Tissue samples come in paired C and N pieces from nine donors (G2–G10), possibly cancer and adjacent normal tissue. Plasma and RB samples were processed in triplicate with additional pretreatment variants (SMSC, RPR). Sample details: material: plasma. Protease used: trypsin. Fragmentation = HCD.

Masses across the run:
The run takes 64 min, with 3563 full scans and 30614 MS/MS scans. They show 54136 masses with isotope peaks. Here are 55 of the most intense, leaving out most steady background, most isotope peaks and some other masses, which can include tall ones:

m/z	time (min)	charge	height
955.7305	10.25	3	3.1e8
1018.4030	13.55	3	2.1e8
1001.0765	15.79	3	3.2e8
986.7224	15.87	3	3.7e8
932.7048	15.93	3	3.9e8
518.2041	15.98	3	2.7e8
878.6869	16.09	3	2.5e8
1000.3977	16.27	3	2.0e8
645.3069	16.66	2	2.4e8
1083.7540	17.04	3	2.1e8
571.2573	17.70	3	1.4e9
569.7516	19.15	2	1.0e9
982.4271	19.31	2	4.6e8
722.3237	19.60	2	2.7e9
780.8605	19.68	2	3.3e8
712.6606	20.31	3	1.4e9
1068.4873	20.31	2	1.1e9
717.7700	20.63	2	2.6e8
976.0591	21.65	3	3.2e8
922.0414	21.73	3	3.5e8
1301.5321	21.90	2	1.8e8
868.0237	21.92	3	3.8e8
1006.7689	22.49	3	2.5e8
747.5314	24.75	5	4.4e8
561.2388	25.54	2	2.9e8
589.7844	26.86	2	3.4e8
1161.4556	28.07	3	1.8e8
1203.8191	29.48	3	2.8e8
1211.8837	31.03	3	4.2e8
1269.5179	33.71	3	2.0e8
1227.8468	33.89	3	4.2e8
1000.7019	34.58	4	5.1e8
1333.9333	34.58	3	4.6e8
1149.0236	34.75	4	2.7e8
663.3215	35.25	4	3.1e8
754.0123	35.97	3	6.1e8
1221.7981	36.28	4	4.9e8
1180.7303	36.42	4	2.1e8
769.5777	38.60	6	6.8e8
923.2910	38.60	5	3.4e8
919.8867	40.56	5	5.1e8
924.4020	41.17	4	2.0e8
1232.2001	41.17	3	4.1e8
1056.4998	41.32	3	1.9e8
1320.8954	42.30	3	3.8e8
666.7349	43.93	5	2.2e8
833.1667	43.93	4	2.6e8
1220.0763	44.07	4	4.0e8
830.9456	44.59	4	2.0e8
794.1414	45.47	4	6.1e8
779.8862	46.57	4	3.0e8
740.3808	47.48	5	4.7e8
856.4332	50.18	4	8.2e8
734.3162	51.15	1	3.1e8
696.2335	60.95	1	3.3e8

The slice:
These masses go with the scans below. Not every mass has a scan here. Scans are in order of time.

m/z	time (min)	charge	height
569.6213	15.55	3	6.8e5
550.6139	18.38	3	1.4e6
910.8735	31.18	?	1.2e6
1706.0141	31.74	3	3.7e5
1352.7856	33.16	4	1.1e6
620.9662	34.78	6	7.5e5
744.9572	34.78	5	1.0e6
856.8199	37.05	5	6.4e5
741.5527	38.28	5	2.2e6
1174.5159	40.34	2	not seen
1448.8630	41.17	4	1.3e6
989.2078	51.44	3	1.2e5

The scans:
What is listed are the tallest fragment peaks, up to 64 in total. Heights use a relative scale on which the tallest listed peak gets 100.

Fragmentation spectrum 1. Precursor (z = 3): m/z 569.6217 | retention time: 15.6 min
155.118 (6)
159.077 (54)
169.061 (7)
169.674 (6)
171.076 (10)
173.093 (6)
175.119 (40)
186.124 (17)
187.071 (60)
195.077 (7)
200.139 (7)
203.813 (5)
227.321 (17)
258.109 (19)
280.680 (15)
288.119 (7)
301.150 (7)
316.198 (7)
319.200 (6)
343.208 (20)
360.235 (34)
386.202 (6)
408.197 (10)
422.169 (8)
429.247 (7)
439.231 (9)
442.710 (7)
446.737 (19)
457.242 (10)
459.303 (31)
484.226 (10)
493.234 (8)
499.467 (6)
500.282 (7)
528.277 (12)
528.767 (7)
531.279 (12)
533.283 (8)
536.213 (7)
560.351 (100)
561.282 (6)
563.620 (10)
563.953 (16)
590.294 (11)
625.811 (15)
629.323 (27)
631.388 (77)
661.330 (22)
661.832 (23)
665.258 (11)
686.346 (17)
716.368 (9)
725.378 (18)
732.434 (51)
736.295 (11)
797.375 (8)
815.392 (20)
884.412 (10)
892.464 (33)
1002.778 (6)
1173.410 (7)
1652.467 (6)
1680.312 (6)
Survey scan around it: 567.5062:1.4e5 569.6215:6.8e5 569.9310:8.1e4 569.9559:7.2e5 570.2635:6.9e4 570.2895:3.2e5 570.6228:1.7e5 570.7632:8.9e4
Rank 1: DAAKAATGEC[+57.0215]TATVGKR (0.99)
Annotated peaks: 159.077 a2, 169.061 b2-H2O, 173.093 int. AT, 175.119 y1, 186.124 int. GK, 187.071 b2, 200.139 int. AK, 258.109 b3, 280.680 y5(2+), 288.119 int. TGE, 301.150 int. AATG, 316.198 y6(2+), 343.208 y3-NH3, 360.235 y3, 386.202 b4, 408.197 b9(2+), 429.247 a5, 439.231 b5-H2O, 446.737 y8(2+), 457.242 b5, 459.303 y4, 500.282 a6, 528.277 b6, 531.279 y16(3+), 560.351 y5, 563.620 p-H2O(3+), 563.953 p-H2O(3+)+i, 590.294 y11(2+), 625.811 y12(2+), 629.323 b7, 631.388 y6, 661.330 y13(2+), 661.832 y13(2+)+i, 686.346 b8, 716.368 y14-H2O(2+), 725.378 y14(2+), 732.434 y7, 797.375 b9-H2O, 815.392 b9, 892.464 y8

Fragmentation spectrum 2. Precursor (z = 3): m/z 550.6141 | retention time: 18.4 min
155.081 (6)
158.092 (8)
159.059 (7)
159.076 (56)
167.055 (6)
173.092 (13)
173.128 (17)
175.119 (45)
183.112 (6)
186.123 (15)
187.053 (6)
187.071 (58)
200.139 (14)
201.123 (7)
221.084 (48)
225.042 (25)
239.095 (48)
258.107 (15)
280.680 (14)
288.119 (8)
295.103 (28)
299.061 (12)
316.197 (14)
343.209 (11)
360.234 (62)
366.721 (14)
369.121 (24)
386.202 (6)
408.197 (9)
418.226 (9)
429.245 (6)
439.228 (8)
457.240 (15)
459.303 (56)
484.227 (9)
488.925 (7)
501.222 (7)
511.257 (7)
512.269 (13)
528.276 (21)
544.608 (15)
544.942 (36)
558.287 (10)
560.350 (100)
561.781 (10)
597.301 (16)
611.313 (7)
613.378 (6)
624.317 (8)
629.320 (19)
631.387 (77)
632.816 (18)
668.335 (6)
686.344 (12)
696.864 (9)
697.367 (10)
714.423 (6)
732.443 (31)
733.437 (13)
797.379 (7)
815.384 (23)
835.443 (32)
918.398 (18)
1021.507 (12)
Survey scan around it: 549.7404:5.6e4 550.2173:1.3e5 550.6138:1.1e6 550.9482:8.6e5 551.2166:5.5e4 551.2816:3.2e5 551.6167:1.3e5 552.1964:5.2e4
Relative to scan 1, the neutral mass is about 57.02 Da lighter. The peaks in common include that scan's b9(2+), y1, y3, y4, y5, y5(2+), y6 and y6(2+). Shifted by that mass, divided by the ion's charge: scan 1's y8 to 835.443, y8(2+) to 418.226, y11(2+) to 561.781, y12(2+) to 597.301, y13(2+) to 632.816.
Rank 1: DAAKAATGECTATVGKR (0.99)
Annotated peaks: 155.081 int. AT-H2O, 158.092 y1-NH3, 159.076 a2, 173.092 int. AT, 173.128 int. TV-CO, 175.119 y1, 183.112 int. TV-H2O, 186.123 int. GK, 187.071 b2, 200.139 int. AK, 201.123 int. TV, 258.107 b3, 280.680 y5(2+), 288.119 int. TGE, 316.197 y6(2+), 343.209 y3-NH3, 360.234 y3, 366.721 y7(2+), 386.202 b4, 408.197 b9(2+), 418.226 y8(2+), 429.245 a5, 439.228 b5-H2O, 457.240 b5, 459.303 y4, 501.222 b11-H2O(2+), 511.257 y10(2+), 512.269 y16(3+), 528.276 b6, 544.608 p-H2O(3+), 544.942 p-NH3(3+), 560.350 y5, 561.781 y11(2+), 597.301 y12(2+), 611.313 b7-H2O, 613.378 y6-H2O, 629.320 b7, 631.387 y6, 632.816 y13(2+), 668.335 b8-H2O, 686.344 b8, 696.864 y14(2+), 697.367 y14(2+)+i, 714.423 y7-H2O, 797.379 b9-H2O, 815.384 b9, 835.443 y8, 918.398 b10, 1021.507 y10

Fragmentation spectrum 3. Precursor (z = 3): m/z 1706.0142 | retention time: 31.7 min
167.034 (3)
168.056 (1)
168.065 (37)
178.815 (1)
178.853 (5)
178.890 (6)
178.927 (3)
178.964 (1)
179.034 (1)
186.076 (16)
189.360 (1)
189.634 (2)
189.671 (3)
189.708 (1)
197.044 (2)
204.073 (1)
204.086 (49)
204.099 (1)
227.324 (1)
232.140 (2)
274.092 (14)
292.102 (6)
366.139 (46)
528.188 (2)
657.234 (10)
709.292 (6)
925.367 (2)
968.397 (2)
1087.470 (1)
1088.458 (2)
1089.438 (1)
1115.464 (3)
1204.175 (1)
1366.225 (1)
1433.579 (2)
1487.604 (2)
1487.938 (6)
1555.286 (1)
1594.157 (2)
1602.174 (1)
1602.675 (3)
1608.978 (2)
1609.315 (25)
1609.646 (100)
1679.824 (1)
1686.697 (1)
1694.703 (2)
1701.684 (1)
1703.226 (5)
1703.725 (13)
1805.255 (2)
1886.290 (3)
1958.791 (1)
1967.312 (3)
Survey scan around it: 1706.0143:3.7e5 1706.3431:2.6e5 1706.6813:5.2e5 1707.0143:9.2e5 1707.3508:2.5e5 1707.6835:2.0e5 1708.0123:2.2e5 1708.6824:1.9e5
Rank 1: none found

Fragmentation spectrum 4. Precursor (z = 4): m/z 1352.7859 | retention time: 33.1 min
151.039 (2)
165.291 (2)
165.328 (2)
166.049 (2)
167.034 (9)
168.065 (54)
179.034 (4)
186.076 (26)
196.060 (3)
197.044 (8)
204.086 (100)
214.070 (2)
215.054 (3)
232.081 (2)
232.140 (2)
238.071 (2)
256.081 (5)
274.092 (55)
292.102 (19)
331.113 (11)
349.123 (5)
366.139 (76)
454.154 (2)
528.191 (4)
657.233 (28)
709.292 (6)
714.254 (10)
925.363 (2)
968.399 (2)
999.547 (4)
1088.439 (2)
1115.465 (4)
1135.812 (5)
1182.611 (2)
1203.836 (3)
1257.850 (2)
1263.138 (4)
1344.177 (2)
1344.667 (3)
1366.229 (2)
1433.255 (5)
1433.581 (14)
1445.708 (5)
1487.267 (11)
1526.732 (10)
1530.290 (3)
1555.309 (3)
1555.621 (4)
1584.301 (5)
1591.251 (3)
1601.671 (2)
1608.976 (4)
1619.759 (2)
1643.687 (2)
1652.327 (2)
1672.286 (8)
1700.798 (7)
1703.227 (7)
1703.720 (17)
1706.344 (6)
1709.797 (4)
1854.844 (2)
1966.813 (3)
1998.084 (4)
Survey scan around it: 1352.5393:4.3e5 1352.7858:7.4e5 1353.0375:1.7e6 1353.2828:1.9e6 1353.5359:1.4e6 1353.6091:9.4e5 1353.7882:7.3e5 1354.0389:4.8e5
Rank 1: GGNSNGALC[+57.0215]HFPFLYNNHN[+2204.7724]YTDC[+57.0215]TSEGR at M+1 (0.90)
Annotated peaks: 168.065 oxonium HexNAc-2H2O, 186.076 oxonium HexNAc-H2O, 204.086 oxonium HexNAc, 232.140 y2, 274.092 oxonium NeuAc-H2O, 292.102 oxonium NeuAc, 366.139 oxonium HexHexNAc, 528.191 oxonium Hex2HexNAc, 657.233 oxonium HexHexNAcNeuAc, 709.292 y6, 925.363 y8, 968.399 b10, 1115.465 b11, 1135.812 Y1(3+), 1601.671 Y0(2+), 1703.227 Y1(2+), 1703.720 Y1(2+)+i, 1966.813 Y4(2+)

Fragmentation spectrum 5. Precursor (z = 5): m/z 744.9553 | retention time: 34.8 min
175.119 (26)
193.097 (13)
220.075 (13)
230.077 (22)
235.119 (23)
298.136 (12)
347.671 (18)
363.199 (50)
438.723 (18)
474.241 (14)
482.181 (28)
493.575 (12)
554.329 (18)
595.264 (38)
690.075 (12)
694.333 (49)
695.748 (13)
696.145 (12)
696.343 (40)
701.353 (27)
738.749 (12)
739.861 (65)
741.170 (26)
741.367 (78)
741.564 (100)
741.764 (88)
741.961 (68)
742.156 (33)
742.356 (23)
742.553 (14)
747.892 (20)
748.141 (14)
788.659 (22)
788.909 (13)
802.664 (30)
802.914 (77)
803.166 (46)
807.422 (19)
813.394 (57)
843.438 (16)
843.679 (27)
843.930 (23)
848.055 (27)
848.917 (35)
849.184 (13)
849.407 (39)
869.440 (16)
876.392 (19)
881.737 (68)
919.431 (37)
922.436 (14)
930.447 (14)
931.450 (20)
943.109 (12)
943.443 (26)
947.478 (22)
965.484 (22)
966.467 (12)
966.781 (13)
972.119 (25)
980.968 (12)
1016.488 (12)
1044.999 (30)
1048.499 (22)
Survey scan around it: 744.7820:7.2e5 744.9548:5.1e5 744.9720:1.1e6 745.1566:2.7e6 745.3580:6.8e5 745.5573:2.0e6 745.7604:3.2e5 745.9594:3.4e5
Rank 1: C[+57.0215]SPHLVLSALTSDNHGATYAFSGTHYWRLDTSR (0.99)
Annotated peaks: 175.119 y1, 220.075 a2, 230.077 int. DN, 235.119 int. PH, 298.136 b5(2+), 347.671 b6(2+), 363.199 y3, 438.723 b8-H2O(2+), 474.241 b9-H2O(2+), 482.181 b4, 493.575 y12(3+), 595.264 b5, 694.333 b6, 696.343 y11(2+), 739.861 y12(2+), 807.422 b7, 813.394 y13(2+), 848.055 y22(3+), 848.917 y14(2+), 881.737 y23(3+), 919.431 y24(3+), 922.436 b18-H2O(2+), 930.447 y15(2+), 931.450 b18(2+), 943.109 y25(3+), 943.443 y25(3+)+i, 947.478 b9-H2O, 965.484 b9, 972.119 y26(3+), 980.968 y16(2+), 1016.488 y17(2+), 1044.999 y18(2+), 1048.499 b20(2+)

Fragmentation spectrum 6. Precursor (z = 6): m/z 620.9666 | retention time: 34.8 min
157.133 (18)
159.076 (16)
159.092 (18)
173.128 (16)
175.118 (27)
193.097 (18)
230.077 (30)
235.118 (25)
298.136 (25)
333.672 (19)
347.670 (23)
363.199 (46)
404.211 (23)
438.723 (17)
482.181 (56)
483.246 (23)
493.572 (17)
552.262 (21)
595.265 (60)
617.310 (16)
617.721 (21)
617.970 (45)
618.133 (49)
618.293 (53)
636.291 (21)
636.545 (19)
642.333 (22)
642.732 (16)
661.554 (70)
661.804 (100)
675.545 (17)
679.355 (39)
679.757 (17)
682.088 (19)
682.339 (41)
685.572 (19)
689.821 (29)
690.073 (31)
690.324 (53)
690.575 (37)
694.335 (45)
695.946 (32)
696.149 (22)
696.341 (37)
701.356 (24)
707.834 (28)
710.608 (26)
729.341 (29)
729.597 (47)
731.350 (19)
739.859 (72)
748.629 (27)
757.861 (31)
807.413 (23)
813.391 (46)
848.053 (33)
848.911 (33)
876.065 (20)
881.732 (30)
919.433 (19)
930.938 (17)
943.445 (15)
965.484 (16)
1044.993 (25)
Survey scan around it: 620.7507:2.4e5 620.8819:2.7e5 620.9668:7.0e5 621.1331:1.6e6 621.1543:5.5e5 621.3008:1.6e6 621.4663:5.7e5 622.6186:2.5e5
Same neutral mass as scan 5, at another charge and at about the same time. Shared peaks include scan 5's y12(2+), y12(3+), y13(2+), y14(2+), y18(2+), y22(3+), y23(3+) and y24(3+).
Rank 1: C[+57.0215]SPHLVLSALTSDNHGATYAFSGTHYWRLDTSR (0.90)
Annotated peaks: 159.076 int. SA, 159.092 Imm-W, 175.118 y1, 230.077 int. DN, 235.118 int. PH, 298.136 b5(2+), 347.670 b6(2+), 363.199 y3, 404.211 b7(2+), 438.723 b8-H2O(2+), 482.181 b4, 483.246 b9(2+), 493.572 y12(3+), 595.265 b5, 617.310 y9(2+), 617.970 p-H2O(6+), 618.133 p-NH3(6+), 682.339 b13-H2O(2+), 694.335 b6, 696.341 y11(2+), 731.350 y12-NH3(2+), 739.859 y12(2+), 807.413 b7, 813.391 y13(2+), 848.053 y22(3+), 848.911 y14(2+), 881.732 y23(3+), 919.433 y24(3+), 930.938 p(4+), 965.484 b9, 1044.993 y18(2+)

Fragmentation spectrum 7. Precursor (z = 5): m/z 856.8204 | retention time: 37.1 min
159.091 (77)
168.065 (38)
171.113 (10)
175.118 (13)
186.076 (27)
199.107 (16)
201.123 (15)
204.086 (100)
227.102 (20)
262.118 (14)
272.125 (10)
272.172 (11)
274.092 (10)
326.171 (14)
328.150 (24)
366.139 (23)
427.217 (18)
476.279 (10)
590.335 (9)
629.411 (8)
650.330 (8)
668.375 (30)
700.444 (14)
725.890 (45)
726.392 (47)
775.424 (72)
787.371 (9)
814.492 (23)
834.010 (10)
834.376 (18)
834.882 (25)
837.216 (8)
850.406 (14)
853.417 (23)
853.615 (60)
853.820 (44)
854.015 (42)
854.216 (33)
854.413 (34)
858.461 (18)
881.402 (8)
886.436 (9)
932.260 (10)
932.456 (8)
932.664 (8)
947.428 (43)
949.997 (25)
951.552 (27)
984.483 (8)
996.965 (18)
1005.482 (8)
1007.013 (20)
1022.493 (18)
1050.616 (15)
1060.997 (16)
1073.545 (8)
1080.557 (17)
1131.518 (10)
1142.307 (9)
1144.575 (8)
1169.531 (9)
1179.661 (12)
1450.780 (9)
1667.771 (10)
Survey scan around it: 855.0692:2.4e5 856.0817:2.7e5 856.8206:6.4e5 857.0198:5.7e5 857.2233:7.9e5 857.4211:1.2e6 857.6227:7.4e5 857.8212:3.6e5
Rank 1: TPEVTC[+57.0215]VVVDVSHEDPEVQFNWYVDGVEVHNAKTKPR (0.99)
Annotated peaks: 159.091 Imm-W, 171.113 a2, 175.118 y1, 199.107 b2, 201.123 int. VT, 227.102 int. PE, 262.118 int. FN, 272.125 int. VDG, 272.172 y2, 326.171 int. PEV, 328.150 b3, 427.217 b4, 476.279 y8(2+), 590.335 y10(2+), 629.411 y5, 668.375 y12(2+), 700.444 y6, 725.890 y13(2+), 726.392 y13(2+)+i, 775.424 y14(2+), 787.371 b7, 814.492 y7, 834.376 b15(2+), 834.882 b15(2+)+i, 853.417 p-NH3(5+), 853.615 p-NH3(5+)+i, 853.820 p-NH3(5+)+2i, 854.015 p-NH3(5+)+3i, 886.436 b8, 947.428 b17(2+), 949.997 y16(2+), 951.552 y8, 996.965 b18(2+), 1007.013 y17(2+), 1050.616 y9, 1060.997 b19(2+), 1080.557 y18(2+), 1144.575 y19(2+), 1179.661 y10, 1450.780 y13, 1667.771 b15

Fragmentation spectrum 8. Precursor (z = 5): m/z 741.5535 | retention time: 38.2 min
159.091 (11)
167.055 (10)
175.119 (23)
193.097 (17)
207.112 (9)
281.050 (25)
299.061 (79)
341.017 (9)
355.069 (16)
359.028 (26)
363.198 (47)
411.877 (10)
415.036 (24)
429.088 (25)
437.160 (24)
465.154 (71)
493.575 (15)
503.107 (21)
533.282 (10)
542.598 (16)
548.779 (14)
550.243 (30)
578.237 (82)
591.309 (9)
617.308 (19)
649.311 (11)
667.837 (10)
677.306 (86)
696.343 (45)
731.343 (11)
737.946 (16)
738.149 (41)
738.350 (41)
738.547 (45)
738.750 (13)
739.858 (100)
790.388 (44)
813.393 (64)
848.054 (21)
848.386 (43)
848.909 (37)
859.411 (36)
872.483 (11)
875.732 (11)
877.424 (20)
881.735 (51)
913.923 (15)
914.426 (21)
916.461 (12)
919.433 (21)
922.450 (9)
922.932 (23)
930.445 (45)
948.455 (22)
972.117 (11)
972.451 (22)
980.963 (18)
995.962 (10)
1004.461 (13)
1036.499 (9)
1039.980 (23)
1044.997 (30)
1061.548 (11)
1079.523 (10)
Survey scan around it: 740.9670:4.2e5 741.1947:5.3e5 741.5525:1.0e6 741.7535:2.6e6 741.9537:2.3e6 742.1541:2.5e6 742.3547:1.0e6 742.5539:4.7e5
Relative to scan 5, this peptide measures about 17.01 Da lighter. The peaks in common include that scan's y14(2+), y15(2+), y16(2+), y18(2+), y22(3+), y23(3+), y24(3+) and y26(3+). Shifted by that mass, divided by the ion's charge: that scan's b9 to 948.455, b18(2+) to 922.932, b20(2+) to 1039.980.
Rank 1: C[+39.9949]SPHLVLSALTSDNHGATYAFSGTHYWRLDTSR (0.70); else none of these (0.30)
Annotated peaks: 159.091 Imm-W, 175.119 y1, 363.198 y3, 411.877 y9(3+), 437.160 a4, 465.154 b4, 493.575 y12(3+), 542.598 y13(3+), 548.779 y8(2+), 550.243 a5, 578.237 b5, 591.309 y5, 617.308 y9(2+), 649.311 a6, 667.837 y10(2+), 677.306 b6, 696.343 y11(2+), 731.343 b14-NH3(2+), 737.946 p-H2O(5+), 738.149 p-NH3(5+), 738.350 p-NH3(5+)+i, 738.547 p-NH3(5+)+2i, 738.750 p-NH3(5+)+3i, 790.388 b7, 813.393 y13(2+), 848.054 y22(3+), 848.386 y22(3+)+i, 848.909 y14(2+), 859.411 b8-H2O, 877.424 b8, 881.735 y23(3+), 913.923 b18-H2O(2+), 914.426 b18-NH3(2+), 916.461 y7-NH3, 919.433 y24(3+), 922.932 b18(2+), 930.445 y15(2+), 948.455 b9, 972.117 y26(3+), 972.451 y16-NH3(2+), 980.963 y16(2+), 1004.461 b19(2+), 1039.980 b20(2+), 1044.997 y18(2+), 1061.548 b10, 1079.523 y8-NH3

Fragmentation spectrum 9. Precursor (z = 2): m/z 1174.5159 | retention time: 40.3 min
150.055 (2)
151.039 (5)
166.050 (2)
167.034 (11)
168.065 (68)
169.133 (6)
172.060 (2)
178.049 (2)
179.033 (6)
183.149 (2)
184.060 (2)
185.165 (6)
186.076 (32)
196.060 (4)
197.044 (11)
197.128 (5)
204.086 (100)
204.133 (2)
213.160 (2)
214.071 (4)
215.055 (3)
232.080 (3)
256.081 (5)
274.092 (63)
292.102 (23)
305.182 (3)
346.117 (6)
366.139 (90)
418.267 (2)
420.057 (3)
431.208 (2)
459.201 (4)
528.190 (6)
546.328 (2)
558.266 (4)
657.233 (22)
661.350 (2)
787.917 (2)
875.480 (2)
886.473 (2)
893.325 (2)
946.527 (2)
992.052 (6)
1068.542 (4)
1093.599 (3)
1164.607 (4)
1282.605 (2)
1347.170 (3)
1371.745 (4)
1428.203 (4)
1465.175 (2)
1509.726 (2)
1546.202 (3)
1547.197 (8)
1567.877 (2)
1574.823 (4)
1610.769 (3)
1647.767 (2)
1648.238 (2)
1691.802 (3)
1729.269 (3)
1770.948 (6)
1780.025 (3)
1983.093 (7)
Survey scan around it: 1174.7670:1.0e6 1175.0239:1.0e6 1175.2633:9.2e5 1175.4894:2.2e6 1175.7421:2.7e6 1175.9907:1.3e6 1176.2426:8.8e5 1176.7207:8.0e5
Rank 1: TKADIN[+1386.4920]ATK (0.90)
Annotated peaks: 168.065 oxonium HexNAc-2H2O, 186.076 oxonium HexNAc-H2O, 204.086 oxonium HexNAc, 274.092 oxonium NeuAc-H2O, 292.102 oxonium NeuAc, 366.139 oxonium HexHexNAc, 528.190 oxonium Hex2HexNAc, 546.328 y5, 657.233 oxonium HexHexNAcNeuAc, 661.350 y6, 1164.607 Y1, 1691.802 Y4

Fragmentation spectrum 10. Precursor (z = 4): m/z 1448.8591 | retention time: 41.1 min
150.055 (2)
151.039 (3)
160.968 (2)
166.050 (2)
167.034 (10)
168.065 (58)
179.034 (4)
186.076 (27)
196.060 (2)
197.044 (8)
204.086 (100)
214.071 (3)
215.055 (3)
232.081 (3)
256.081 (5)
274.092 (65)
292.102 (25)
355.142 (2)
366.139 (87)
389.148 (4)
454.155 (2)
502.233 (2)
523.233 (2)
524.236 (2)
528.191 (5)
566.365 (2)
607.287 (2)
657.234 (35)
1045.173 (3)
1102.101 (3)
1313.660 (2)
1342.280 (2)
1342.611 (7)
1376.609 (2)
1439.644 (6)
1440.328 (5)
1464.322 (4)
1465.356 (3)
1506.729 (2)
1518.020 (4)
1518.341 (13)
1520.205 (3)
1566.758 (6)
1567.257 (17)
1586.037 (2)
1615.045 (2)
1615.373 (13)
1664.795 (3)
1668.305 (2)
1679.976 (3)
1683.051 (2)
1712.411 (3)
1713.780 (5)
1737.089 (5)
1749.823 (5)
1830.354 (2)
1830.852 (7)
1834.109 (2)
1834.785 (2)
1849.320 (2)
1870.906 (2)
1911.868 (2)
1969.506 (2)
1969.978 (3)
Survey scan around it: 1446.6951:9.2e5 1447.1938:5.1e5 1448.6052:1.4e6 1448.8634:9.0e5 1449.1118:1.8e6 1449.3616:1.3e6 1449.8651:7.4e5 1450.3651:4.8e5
Rank 1: none found

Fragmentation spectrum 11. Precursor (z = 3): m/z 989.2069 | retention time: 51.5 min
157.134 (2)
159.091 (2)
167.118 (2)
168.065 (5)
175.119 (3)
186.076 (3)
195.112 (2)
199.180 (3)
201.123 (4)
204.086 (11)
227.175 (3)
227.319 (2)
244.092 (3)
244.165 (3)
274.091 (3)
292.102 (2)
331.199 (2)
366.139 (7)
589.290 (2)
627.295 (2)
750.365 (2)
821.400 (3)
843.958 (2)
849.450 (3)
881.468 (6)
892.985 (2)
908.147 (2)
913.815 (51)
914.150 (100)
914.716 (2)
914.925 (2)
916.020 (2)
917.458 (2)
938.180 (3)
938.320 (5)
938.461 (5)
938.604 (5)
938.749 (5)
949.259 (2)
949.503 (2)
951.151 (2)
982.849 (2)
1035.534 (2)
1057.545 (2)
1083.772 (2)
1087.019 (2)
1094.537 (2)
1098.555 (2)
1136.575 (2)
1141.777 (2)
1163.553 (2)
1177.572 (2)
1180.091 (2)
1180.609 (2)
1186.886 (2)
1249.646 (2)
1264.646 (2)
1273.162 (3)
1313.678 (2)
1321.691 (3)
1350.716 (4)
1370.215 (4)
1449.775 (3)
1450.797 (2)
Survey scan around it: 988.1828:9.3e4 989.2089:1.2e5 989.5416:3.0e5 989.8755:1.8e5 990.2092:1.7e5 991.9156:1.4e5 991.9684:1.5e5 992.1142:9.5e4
Rank 1: LLPPPSEELALNELVTLTC[+57.0215]LARGFSPK (0.90)
Annotated peaks: 199.180 a2, 227.175 b2, 244.165 y2, 331.199 y3, 881.468 y24(3+), 913.815 y25(3+), 914.150 y25(3+)+i, 1035.534 y9, 1136.575 y10, 1264.646 y23-NH3(2+), 1273.162 y23(2+), 1321.691 y24(2+), 1350.716 y12, 1370.215 y25(2+), 1449.775 y13

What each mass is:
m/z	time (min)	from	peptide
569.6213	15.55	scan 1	DAAKAATGEC[+57.0215]TATVGKR
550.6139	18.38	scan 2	DAAKAATGECTATVGKR
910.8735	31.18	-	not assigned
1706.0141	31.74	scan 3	not assigned
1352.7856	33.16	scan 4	GGNSNGALC[+57.0215]HFPFLYNNHN[+2204.7724]YTDC[+57.0215]TSEGR at M+1
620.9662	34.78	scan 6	C[+57.0215]SPHLVLSALTSDNHGATYAFSGTHYWRLDTSR
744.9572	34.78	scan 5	C[+57.0215]SPHLVLSALTSDNHGATYAFSGTHYWRLDTSR
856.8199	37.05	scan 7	TPEVTC[+57.0215]VVVDVSHEDPEVQFNWYVDGVEVHNAKTKPR
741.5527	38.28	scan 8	C[+39.9949]SPHLVLSALTSDNHGATYAFSGTHYWRLDTSR (uncertain)
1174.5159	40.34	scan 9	TKADIN[+1386.4920]ATK
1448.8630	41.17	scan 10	not assigned
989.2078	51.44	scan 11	LLPPPSEELALNELVTLTC[+57.0215]LARGFSPK